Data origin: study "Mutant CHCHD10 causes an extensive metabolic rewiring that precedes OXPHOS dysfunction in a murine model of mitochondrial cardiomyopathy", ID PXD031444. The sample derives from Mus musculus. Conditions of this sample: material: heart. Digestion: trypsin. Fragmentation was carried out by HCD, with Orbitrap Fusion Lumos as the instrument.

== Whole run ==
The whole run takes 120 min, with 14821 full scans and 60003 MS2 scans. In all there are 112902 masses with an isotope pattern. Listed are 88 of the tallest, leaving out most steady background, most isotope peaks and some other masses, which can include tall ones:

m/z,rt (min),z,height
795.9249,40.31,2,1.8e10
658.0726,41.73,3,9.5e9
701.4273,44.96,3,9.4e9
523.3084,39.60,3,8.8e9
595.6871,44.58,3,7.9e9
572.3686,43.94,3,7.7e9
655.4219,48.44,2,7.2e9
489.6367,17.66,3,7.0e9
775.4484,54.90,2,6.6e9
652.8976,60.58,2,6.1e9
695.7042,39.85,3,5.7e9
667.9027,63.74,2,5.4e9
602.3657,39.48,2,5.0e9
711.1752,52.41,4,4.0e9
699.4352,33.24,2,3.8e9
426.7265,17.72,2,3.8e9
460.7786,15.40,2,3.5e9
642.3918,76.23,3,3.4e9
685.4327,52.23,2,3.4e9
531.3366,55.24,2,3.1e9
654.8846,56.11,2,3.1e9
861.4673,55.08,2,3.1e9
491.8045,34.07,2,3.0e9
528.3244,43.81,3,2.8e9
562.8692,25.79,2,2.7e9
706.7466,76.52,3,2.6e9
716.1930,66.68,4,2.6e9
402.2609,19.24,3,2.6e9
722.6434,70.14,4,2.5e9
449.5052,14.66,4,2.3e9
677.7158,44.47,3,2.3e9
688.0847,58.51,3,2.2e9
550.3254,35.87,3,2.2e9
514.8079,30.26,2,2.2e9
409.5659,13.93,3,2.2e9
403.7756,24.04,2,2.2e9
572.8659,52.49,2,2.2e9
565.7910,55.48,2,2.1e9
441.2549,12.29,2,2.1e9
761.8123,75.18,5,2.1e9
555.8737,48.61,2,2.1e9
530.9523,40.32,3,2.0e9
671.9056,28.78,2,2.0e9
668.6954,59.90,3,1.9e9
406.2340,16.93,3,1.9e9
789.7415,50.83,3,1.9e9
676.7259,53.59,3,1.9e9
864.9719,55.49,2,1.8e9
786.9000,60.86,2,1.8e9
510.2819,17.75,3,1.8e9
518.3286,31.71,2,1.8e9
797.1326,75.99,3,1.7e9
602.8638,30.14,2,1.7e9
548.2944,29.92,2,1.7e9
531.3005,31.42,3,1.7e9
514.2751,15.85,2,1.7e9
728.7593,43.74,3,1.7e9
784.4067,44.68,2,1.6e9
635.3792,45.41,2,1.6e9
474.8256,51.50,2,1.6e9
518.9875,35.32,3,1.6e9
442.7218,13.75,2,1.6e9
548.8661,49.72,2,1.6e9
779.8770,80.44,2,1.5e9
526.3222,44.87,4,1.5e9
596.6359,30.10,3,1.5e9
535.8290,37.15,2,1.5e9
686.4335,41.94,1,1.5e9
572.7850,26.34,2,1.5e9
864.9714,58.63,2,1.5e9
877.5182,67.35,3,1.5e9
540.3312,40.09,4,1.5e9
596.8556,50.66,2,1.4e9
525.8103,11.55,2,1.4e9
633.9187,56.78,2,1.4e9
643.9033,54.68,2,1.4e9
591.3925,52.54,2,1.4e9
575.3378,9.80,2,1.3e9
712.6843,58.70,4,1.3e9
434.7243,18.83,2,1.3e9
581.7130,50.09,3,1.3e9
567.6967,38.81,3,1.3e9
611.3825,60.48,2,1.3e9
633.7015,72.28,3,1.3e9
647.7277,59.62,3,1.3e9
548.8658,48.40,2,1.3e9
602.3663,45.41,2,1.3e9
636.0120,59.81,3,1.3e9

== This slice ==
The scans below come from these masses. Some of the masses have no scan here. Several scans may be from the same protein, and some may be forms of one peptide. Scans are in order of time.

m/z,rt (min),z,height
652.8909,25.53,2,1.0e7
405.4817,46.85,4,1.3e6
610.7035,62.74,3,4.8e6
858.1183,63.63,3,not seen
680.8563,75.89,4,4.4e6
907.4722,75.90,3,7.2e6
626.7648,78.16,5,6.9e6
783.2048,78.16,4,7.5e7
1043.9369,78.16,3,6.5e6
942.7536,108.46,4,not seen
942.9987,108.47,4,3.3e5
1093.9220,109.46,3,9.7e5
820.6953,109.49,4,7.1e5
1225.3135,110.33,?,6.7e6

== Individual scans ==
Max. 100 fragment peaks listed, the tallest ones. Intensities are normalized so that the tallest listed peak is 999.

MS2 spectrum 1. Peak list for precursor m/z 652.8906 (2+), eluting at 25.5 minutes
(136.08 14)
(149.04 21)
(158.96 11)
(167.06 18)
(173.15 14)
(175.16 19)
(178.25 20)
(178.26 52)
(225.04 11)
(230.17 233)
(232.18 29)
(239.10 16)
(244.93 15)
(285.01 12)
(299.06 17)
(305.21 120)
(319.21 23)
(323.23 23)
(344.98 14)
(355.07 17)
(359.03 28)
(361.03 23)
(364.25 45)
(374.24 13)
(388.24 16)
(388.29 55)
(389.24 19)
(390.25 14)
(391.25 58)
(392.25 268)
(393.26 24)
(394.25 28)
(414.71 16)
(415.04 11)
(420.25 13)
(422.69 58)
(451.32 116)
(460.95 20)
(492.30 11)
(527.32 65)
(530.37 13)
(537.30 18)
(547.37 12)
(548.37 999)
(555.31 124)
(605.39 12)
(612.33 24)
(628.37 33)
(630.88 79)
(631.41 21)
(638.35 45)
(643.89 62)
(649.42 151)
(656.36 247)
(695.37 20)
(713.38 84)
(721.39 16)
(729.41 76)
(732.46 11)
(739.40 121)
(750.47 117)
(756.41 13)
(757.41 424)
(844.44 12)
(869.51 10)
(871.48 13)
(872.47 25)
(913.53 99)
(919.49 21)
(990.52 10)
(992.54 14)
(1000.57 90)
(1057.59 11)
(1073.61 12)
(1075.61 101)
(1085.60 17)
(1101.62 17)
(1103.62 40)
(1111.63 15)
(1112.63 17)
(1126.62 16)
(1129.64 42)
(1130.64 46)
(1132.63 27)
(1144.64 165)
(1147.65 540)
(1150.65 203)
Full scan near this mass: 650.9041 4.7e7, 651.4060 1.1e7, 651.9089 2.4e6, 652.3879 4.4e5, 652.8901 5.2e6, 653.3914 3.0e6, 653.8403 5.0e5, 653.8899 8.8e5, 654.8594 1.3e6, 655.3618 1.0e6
Sequences that fit: no peptide assigned

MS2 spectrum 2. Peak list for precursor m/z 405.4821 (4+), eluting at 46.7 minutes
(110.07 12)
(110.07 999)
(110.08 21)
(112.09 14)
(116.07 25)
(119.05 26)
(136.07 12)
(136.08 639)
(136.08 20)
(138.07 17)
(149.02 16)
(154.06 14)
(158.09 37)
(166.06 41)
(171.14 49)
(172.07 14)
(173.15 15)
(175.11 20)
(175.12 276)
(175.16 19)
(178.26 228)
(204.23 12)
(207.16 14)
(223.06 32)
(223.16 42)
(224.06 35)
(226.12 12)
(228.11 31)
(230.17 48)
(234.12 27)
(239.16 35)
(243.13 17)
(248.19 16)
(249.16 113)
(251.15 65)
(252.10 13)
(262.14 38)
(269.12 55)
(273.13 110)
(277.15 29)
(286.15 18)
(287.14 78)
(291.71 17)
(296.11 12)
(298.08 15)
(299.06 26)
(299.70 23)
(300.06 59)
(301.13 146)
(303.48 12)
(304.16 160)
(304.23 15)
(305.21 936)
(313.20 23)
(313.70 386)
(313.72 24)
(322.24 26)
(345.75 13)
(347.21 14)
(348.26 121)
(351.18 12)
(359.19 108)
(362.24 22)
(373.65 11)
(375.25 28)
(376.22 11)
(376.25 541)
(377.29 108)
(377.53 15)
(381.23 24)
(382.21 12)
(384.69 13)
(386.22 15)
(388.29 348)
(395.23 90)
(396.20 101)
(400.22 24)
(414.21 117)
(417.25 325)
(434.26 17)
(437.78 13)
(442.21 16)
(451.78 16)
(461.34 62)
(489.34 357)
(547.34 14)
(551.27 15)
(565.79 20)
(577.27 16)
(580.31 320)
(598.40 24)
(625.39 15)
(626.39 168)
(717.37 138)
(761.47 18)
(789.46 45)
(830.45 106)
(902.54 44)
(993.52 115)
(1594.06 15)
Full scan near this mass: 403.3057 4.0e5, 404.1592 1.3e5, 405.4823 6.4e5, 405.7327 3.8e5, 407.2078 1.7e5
Sequences that fit: {"(+304.21)-AIHYLHYIER": 0.99}
From: Small ribosomal subunit protein uS5m (Mrps5, Q99N87)
Peaks accounted for:
110.07  Imm-H
305.21  cleaved tag
136.08  Imm-Y
376.25  b1
313.70  b3²⁺
489.34  b2
417.25  y3
580.31  y4
175.12  y1
626.39  b3
304.16  y2
301.13  int. HY
717.37  y5
348.26  a1
414.21  int. IHY
993.52  y7
249.16  int. YL-CO
273.13  int. HY-CO
359.19  y5²⁺
830.45  y6
395.23  b4²⁺
287.14  y2-NH3
251.15  int. IH
461.34  a2
789.46  b4
902.54  b5
223.16  int. IH-CO
158.09  y1-NH3
277.15  int. YL
598.40  a3
400.22  y3-NH3
565.79  y8²⁺
286.15  y2-H2O
761.47  a4
243.13  int. IE
577.27  int. YLHY
451.78  b5²⁺
551.27  int. HYLH
377.53  y8³⁺
347.21  b6³⁺
112.09  Imm-R-NH3

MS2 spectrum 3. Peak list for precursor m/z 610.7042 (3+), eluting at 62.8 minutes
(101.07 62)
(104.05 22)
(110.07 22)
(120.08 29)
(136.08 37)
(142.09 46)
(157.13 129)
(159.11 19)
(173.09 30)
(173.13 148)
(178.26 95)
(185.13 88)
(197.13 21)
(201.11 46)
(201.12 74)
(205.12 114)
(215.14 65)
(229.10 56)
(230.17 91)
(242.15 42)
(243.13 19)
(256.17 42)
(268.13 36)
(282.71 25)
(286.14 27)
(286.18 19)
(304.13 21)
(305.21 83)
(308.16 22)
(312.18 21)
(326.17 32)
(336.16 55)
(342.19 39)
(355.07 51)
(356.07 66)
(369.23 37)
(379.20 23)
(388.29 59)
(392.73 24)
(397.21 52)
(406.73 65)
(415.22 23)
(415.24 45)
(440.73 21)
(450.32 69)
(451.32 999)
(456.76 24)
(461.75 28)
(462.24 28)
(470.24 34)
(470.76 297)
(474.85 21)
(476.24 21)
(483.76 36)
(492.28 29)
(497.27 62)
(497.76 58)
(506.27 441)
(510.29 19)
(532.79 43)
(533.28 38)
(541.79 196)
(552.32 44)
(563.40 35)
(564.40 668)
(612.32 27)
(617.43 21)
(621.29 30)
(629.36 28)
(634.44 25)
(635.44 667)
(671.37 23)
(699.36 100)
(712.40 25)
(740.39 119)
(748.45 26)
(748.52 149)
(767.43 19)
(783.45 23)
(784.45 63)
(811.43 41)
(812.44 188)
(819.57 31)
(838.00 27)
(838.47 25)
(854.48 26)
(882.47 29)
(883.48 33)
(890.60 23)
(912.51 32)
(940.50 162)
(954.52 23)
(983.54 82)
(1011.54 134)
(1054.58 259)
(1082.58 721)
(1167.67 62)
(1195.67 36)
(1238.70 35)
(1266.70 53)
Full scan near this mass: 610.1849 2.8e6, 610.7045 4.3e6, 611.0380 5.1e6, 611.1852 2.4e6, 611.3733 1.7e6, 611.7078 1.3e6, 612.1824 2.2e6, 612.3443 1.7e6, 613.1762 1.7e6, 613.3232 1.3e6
Sequences that fit: {"SINRPMLQAAIALK(+304.21)": 0.99}
From: Bifunctional epoxide hydrolase 2 (Ephx2, P34914)
Peaks accounted for:
451.32  y1
1082.58  b10
564.40  y2
635.44  y3
506.27  b9²⁺
470.76  b8²⁺
1054.58  a10
541.79  b10²⁺
812.44  b7
940.50  b8
748.52  y4
173.13  a2
1011.54  b9
157.13  int. AI-CO
699.36  b6
185.13  int. AI
305.21  cleaved tag
983.54  a9
201.12  b2
406.73  b7²⁺
784.45  a7
1167.67  a11
497.27  b9-H2O²⁺
101.07  Imm-Q
497.76  b9-NH3²⁺
229.10  int. PM
1266.70  b12
201.11  int. PM-CO
532.79  b10-H2O²⁺
242.15  int. LQ
256.17  int. AAI
342.19  int. PML
533.28  b10-NH3²⁺
1195.67  b11
1238.70  a12
470.24  int. PMLQ
912.51  a8
819.57  y5
461.75  b8-H2O²⁺
462.24  b8-NH3²⁺
282.71  y2²⁺
890.60  y6
671.37  a6
104.05  Imm-M
617.43  y3-H2O

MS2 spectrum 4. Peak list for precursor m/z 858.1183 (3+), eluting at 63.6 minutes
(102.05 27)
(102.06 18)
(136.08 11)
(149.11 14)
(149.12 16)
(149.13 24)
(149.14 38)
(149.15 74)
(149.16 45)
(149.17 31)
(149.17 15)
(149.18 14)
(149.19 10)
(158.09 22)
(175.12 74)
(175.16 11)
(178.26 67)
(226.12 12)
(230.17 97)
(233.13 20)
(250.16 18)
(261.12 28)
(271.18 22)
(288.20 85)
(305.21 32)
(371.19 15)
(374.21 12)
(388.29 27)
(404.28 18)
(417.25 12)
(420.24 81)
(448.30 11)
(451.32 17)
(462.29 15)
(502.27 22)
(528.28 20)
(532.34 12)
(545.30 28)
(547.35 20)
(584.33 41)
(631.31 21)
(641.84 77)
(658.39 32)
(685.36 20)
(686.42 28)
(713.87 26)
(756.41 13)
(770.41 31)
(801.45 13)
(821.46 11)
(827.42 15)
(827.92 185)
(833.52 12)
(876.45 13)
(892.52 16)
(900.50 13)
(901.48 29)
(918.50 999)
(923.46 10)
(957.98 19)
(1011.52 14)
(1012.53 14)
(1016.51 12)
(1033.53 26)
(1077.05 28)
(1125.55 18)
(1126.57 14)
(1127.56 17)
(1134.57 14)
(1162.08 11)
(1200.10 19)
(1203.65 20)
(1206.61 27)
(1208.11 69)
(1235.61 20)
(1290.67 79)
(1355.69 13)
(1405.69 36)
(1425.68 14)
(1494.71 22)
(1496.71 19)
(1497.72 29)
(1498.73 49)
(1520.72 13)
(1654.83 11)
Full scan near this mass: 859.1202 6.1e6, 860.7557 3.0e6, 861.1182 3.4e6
Sequences that fit: {"(+304.21)-DAK(+304.21)EDDSGLDPYIQELR": 0.99}
From: Uroporphyrinogen-III synthase (Uros, P51163)
Peaks accounted for:
918.50  y7
827.92  b10²⁺
288.20  y2
420.24  b1
1290.67  y11
641.84  b6²⁺
175.12  y1
584.33  b5²⁺
1405.69  y12
305.21  cleaved tag
658.39  y5
770.41  b9²⁺
901.48  y7-NH3
261.12  int. PY
1077.05  y16²⁺
545.30  y4
102.05  Imm-E
713.87  b8²⁺
1033.53  y8
158.09  y1-NH3
502.27  int. PYIQ
271.18  y2-NH3
631.31  int. PYIQE
233.13  int. PY-CO
528.28  y4-NH3
685.36  b7²⁺
1203.65  y10
957.98  b12²⁺
371.19  int. IQE
462.29  b3²⁺
900.50  y7-H2O
876.45  b11²⁺
1520.72  y13
417.25  y3
1016.51  y8-NH3
374.21  int. PYI
136.08  Imm-Y
1654.83  b10

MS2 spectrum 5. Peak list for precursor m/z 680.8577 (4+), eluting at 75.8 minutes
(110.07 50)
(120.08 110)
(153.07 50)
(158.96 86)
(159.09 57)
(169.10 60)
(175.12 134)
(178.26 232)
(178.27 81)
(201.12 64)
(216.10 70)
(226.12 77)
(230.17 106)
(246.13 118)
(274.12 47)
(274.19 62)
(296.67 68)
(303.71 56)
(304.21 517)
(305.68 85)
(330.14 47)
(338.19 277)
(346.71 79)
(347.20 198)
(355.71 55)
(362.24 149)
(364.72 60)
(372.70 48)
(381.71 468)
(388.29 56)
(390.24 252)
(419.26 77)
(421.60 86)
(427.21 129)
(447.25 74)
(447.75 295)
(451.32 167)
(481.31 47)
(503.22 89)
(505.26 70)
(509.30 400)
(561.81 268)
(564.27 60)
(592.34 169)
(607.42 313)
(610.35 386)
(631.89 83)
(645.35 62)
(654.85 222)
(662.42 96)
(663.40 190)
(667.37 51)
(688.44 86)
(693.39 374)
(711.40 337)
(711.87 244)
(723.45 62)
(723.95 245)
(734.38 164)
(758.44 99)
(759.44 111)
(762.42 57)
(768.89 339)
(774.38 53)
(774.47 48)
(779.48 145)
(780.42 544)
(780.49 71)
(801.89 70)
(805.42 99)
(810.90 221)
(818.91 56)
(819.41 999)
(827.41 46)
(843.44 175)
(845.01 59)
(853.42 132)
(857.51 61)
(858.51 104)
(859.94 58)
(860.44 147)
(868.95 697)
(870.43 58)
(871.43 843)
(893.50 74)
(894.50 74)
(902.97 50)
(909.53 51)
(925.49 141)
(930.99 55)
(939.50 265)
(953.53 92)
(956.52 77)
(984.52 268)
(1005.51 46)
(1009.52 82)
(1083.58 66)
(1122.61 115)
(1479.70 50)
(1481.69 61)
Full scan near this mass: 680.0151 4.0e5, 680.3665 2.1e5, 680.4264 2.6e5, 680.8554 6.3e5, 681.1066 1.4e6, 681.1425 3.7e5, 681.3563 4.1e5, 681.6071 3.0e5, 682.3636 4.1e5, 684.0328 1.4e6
Sequences that fit: {"(+304.21)-GFTTC(+57.02)IVTNNWLDDGDK(+304.21)R": 0.99}
From: Bifunctional epoxide hydrolase 2 (Ephx2, P34914)
Peaks accounted for:
819.41  y11²⁺
871.43  b5
868.95  y12²⁺
304.21  y2²⁺
509.30  b2
610.35  b3
693.39  b4-H2O
768.89  y10²⁺
711.40  b4
607.42  y2
447.75  y5²⁺
561.81  y7²⁺
984.52  b6
390.24  y4²⁺
711.87  y9²⁺
654.85  y8²⁺
810.90  y11-NH3²⁺
843.44  a5
592.34  b3-H2O
362.24  b1
860.44  y12-NH3²⁺
925.49  y13²⁺
175.12  y1
853.42  b5-H2O
246.13  int. C(+57.02)I-CO
1122.61  y7
120.08  Imm-F
1009.52  y6
956.52  a6
894.50  y5
505.26  y6²⁺
216.10  int. TN
1083.58  b7
201.12  int. VT
859.94  y12-H2O²⁺
159.09  Imm-W
274.12  int. C(+57.02)I
330.14  int. TNN
481.31  a2
1005.51  y14²⁺

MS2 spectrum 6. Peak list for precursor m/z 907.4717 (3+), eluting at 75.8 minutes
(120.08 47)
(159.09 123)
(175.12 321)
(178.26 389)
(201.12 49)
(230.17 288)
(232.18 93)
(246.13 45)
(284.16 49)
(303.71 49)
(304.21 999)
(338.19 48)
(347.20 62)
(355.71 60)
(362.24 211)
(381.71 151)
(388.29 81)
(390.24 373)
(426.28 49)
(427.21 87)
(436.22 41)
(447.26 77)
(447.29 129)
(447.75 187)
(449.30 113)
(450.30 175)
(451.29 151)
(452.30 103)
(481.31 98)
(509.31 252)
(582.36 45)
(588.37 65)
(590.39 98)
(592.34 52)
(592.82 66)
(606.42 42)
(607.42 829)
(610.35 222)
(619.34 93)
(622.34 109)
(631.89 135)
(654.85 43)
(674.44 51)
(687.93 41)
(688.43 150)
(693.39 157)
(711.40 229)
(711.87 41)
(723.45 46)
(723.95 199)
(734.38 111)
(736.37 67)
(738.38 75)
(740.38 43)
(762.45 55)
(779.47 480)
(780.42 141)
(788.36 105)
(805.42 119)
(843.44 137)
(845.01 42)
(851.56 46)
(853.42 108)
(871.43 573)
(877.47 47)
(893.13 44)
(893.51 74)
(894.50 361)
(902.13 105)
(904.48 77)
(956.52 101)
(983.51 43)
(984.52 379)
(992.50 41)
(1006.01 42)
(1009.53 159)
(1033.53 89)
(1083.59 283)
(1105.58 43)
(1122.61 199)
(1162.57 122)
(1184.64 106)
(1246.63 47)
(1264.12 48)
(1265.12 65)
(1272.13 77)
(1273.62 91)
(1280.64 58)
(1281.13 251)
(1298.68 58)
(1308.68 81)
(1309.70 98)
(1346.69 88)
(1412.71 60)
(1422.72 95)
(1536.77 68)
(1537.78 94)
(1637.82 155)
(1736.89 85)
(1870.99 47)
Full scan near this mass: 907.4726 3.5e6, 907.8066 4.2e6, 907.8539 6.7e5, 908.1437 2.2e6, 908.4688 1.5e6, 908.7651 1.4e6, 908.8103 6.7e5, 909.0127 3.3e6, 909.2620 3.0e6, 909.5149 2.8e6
The same neutral mass as scan 5, at another charge and at about the same time. Recurring here: that scan's y2²⁺, y4²⁺, y5, y5²⁺, y6, y7, y8²⁺ and y9²⁺.
Sequences that fit: {"(+304.21)-GFTTC(+57.02)IVTNNWLDDGDK(+304.21)R": 0.99}
From: Bifunctional epoxide hydrolase 2 (Ephx2, P34914)
Peaks accounted for:
304.21  y2²⁺
607.42  y2
871.43  b5
779.47  y4
984.52  b6
390.24  y4²⁺
894.50  y5
175.12  y1
1083.59  b7
509.31  b2
711.40  b4
610.35  b3
362.24  b1
1122.61  y7
447.75  y5²⁺
1009.53  y6
693.39  b4-H2O
1637.82  y11
843.44  a5
159.09  Imm-W
853.42  b5-H2O
1184.64  b8
956.52  a6
481.31  a2
1309.70  y8 M+1
590.39  y2-NH3
1422.72  y9
1537.78  y10 M+1
1736.89  y12
1308.68  y8
1536.77  y10
1412.71  b10
1298.68  b9
762.45  y4-NH3
592.34  b3-H2O
201.12  int. VT
120.08  Imm-F
877.47  y5-NH3
582.36  a3
1105.58  y7-NH3
654.85  y8²⁺
992.50  y6-NH3
711.87  y9²⁺

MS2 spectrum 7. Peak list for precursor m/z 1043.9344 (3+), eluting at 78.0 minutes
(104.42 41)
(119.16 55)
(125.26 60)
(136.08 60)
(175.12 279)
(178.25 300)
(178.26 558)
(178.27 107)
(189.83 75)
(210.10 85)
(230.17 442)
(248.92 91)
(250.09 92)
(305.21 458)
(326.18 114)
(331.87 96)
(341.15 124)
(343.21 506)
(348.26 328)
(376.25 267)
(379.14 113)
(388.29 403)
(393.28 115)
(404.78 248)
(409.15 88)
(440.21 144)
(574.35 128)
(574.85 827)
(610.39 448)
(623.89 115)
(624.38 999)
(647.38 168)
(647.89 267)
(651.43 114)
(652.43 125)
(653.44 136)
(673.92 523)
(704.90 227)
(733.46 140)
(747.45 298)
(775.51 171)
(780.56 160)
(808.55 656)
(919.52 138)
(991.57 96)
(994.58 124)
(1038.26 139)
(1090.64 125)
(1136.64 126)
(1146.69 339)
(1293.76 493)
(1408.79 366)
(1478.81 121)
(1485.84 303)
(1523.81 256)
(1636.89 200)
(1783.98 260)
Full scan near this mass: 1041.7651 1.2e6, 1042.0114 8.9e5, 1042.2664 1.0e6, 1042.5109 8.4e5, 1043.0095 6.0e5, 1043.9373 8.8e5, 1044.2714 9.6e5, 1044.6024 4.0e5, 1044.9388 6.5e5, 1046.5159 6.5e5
Sequences that fit: {"(+304.21)-AK(+304.21)PNEVVFLDDFGSNLK(+304.21)PAR": 0.99}
From: Bifunctional epoxide hydrolase 2 (Ephx2, P34914)
Peaks accounted for:
624.38  b6²⁺
574.85  b5²⁺
808.55  b2
673.92  b7²⁺
343.21  y3
1293.76  y9
305.21  cleaved tag
1408.79  y10
1146.69  y8
348.26  a1
747.45  b8²⁺
175.12  y1
376.25  b1
647.89  y9²⁺ M+1
1783.98  y13
1523.81  y11
404.78  b2²⁺
704.90  y10²⁺
1636.89  y12
775.51  y4
647.38  y9²⁺
780.56  a2
440.21  int. PNEV
1038.26  precursor-NH3³⁺
341.15  int. PNE
326.18  y3-NH3

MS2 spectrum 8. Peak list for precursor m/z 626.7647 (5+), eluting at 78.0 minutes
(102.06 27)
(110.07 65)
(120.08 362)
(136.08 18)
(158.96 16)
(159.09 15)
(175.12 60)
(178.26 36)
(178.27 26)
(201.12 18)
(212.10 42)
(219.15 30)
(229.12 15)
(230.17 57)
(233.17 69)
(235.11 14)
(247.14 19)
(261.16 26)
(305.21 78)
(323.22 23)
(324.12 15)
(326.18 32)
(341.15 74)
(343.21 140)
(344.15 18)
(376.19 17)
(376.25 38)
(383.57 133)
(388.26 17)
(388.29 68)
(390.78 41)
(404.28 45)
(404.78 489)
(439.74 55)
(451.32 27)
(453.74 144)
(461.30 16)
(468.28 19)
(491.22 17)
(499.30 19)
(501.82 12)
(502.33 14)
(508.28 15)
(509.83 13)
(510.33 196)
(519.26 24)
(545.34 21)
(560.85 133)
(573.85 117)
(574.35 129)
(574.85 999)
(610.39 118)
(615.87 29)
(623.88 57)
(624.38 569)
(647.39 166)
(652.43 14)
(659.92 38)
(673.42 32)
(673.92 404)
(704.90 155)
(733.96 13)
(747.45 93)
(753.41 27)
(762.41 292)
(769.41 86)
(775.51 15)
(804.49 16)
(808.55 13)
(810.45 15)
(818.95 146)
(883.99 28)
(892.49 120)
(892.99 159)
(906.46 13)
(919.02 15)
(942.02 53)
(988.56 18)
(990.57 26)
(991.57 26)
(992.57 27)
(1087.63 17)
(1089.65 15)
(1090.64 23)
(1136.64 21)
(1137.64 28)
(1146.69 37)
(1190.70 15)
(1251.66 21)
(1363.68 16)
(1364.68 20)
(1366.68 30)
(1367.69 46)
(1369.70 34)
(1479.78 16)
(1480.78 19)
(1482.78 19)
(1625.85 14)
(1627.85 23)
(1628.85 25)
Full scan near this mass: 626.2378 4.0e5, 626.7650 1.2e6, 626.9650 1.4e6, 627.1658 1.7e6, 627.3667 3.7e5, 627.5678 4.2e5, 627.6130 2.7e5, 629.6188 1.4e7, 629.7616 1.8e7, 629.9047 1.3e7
The same neutral mass as scan 7, in a different charge state and at about the same time. Recurring here: scan 7's b7²⁺, b8²⁺, y1, y3, y4, y8, y9²⁺ and y10²⁺.
Sequences that fit: {"(+304.21)-AK(+304.21)PNEVVFLDDFGSNLK(+304.21)PAR": 0.99}
From: Bifunctional epoxide hydrolase 2 (Ephx2, P34914)
Peaks accounted for:
574.85  b5²⁺
624.38  b6²⁺
404.78  b2²⁺
673.92  b7²⁺
120.08  Imm-F
762.41  y11²⁺
510.33  b4²⁺
647.39  y9²⁺
892.99  y13²⁺ M+1
704.90  y10²⁺
818.95  y12²⁺
343.21  y3
574.35  y8²⁺ M+1
892.49  y13²⁺
573.85  y8²⁺
747.45  b8²⁺
305.21  cleaved tag
341.15  int. PNE
233.17  int. FL-CO
175.12  y1
942.02  y14²⁺
212.10  int. PN
376.25  b1
1146.69  y8
326.18  y3-NH3
219.15  int. VF-CO
615.87  b6-NH3²⁺
102.06  Imm-E
753.41  y11-H2O²⁺
261.16  int. FL
545.34  y7²⁺
247.14  int. VF
344.15  int. LDD
201.12  int. EV-CO
376.19  int. FLD
388.26  y4²⁺
491.22  int. FLDD
775.51  y4
919.02  b11²⁺
229.12  int. EV
502.33  y6²⁺ M+1
808.55  b2
501.82  y6²⁺

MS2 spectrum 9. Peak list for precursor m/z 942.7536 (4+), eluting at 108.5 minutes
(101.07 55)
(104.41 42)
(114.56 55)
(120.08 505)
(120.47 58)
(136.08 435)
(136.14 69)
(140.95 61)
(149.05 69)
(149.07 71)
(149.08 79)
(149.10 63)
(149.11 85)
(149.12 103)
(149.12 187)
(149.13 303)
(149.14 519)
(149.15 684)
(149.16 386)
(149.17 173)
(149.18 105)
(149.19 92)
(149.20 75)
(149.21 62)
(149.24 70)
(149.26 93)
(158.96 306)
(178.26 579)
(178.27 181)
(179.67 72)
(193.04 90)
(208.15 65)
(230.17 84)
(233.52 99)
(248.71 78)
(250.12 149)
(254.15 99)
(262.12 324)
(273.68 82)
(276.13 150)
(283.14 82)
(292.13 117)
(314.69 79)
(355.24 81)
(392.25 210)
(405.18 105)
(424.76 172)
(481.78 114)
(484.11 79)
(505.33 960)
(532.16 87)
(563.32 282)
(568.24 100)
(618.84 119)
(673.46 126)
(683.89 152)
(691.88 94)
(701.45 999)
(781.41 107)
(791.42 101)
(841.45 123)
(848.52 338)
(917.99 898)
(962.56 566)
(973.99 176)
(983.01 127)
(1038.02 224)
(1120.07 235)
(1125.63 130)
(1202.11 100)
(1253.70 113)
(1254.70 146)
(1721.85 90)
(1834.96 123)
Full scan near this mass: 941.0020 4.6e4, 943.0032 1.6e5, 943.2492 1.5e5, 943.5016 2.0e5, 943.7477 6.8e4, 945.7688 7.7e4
Sequences that fit: {"(+304.21)-SIPVFNYQLYFQEPGVAEAELEK(+304.21)NMSR": 0.90}
From: Bifunctional epoxide hydrolase 2 (Ephx2, P34914)
Peaks accounted for:
701.45  b4
505.33  b2
917.99  y14²⁺
962.56  b6
120.08  Imm-F
136.08  Imm-Y
848.52  b5
262.12  int. FN
1120.07  y17²⁺
1038.02  y16-NH3²⁺
392.25  b1
973.99  y15-NH3²⁺
276.13  int. FQ
1254.70  b8 M+1
1125.63  b7
673.46  a4
1834.96  y14
292.13  int. YQ
1253.70  b8
405.18  int. FQE
791.42  y11²⁺
568.24  int. YFQE
254.15  int. PGV
101.07  Imm-Q

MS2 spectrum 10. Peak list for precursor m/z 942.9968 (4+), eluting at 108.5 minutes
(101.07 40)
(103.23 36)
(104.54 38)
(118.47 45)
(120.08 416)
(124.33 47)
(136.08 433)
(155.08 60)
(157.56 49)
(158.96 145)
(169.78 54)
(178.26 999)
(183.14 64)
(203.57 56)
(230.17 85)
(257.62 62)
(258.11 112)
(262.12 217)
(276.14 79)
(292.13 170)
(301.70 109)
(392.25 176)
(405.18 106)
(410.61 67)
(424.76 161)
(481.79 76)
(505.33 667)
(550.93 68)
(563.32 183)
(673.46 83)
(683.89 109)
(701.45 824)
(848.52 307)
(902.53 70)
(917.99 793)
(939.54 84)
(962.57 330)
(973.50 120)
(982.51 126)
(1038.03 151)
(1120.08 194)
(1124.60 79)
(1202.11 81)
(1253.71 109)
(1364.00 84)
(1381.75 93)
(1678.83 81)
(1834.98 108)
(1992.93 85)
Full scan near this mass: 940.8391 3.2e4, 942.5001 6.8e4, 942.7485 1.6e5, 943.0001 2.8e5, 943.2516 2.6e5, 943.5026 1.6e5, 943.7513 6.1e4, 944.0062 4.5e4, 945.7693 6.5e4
Sequences that fit: {"(+304.21)-SIPVFNYQLYFQEPGVAEAELEK(+304.21)NMSR picked at isotope +1": 0.90}
From: Bifunctional epoxide hydrolase 2 (Ephx2, P34914)
Peaks accounted for:
701.45  b4
917.99  y14²⁺
505.33  b2
136.08  Imm-Y
120.08  Imm-F
962.57  b6
848.52  b5
262.12  int. FN
1120.08  y17²⁺
392.25  b1
292.13  int. YQ
1038.03  y16-NH3²⁺
982.51  y15²⁺
973.50  y15-H2O²⁺
258.11  int. QE
1834.98  y14
405.18  int. FQE
1381.75  y9
939.54  y5
673.46  a4
276.14  int. FQ
155.08  int. PG
101.07  Imm-Q

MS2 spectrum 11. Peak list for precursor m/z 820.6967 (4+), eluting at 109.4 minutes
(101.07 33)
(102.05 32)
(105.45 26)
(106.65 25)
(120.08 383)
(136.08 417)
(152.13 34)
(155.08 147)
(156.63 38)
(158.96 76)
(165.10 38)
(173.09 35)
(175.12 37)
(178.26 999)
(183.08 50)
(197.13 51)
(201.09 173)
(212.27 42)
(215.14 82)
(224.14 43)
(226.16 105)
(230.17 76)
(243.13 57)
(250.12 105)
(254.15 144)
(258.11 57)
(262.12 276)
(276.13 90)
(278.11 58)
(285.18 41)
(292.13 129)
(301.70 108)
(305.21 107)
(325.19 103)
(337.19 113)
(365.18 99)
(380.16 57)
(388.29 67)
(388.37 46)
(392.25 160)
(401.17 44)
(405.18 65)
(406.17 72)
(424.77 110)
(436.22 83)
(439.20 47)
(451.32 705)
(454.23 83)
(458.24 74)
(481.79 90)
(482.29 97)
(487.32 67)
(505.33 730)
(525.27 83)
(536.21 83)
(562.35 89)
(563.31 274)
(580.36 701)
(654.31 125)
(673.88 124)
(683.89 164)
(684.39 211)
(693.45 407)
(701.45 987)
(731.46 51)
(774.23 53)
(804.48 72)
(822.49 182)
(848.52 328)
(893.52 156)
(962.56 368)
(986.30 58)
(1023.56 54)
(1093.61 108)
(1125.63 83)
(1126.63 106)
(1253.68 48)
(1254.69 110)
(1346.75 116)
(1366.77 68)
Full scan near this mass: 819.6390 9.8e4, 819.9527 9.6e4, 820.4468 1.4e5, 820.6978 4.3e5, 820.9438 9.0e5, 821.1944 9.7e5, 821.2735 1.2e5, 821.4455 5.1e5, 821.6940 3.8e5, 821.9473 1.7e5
Relative to scan 9, the neutral mass is about 488.23 Da lighter. The peaks in common include that scan's b1, b2, b4, b5, b6, b7 and b8. Moved by the same mass, divided by the ion's charge: that scan's y14 to 1346.75 (y10 here), y14²⁺ to 673.88 (y10²⁺ here).
Sequences that fit: {"(+304.21)-SIPVFNYQLYFQEPGVAEAELEK(+304.21)": 0.99}
From: Bifunctional epoxide hydrolase 2 (Ephx2, P34914)
Peaks accounted for:
701.45  b4
505.33  b2
451.32  y1
580.36  y2
136.08  Imm-Y
693.45  y3
120.08  Imm-F
962.56  b6
848.52  b5
262.12  int. FN
822.49  y4
201.09  int. AE
392.25  b1
893.52  y5
155.08  int. PG
254.15  int. PGV
292.13  int. YQ
673.88  y10²⁺
1346.75  y10
1093.61  y7
305.21  cleaved tag
1126.63  b7 M+1
250.12  int. NY-CO
325.19  int. PGVA
276.13  int. FQ
562.35  y2-H2O
525.27  int. PGVAEA
1125.63  b7
454.23  int. PGVAE
215.14  int. EL-CO
458.24  int. PVFN
406.17  int. NYQ
804.48  y4-H2O
1366.77  b9
487.32  b2-H2O
405.18  int. FQE
278.11  int. NY
243.13  int. EL
258.11  int. QE
197.13  int. PV
183.08  int. AE-H2O
1253.68  b8
439.20  int. YFQ
401.17  int. AEAE
173.09  int. AE-CO
101.07  Imm-Q
102.05  Imm-E

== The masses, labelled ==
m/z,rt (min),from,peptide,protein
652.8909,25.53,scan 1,unknown,-
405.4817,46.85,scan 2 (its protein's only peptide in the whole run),(+304.21)-AIHYLHYIER,Mrps5 (rests on one peptide)
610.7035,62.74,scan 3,SINRPMLQAAIALK(+304.21),Ephx2
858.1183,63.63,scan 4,(+304.21)-DAK(+304.21)EDDSGLDPYIQELR,Uros
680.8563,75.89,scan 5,(+304.21)-GFTTC(+57.02)IVTNNWLDDGDK(+304.21)R,Ephx2
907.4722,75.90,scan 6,(+304.21)-GFTTC(+57.02)IVTNNWLDDGDK(+304.21)R,Ephx2
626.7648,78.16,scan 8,(+304.21)-AK(+304.21)PNEVVFLDDFGSNLK(+304.21)PAR,Ephx2
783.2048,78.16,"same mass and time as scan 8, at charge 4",(+304.21)-AK(+304.21)PNEVVFLDDFGSNLK(+304.21)PAR,Ephx2
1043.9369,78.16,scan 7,(+304.21)-AK(+304.21)PNEVVFLDDFGSNLK(+304.21)PAR,Ephx2
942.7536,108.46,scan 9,(+304.21)-SIPVFNYQLYFQEPGVAEAELEK(+304.21)NMSR,Ephx2
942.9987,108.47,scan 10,(+304.21)-SIPVFNYQLYFQEPGVAEAELEK(+304.21)NMSR picked at isotope +1,Ephx2
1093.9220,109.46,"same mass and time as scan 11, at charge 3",(+304.21)-SIPVFNYQLYFQEPGVAEAELEK(+304.21),Ephx2
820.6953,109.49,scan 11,(+304.21)-SIPVFNYQLYFQEPGVAEAELEK(+304.21),Ephx2
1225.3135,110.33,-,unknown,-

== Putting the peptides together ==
- Scans 3, 5, 6, 7, 8, 9, 10 and 11: 5 peptides of Bifunctional epoxide hydrolase 2 (Ephx2, P34914). These scans cover residues 100-113, 116-133, 175-194 and 375-401 of its 554 residues.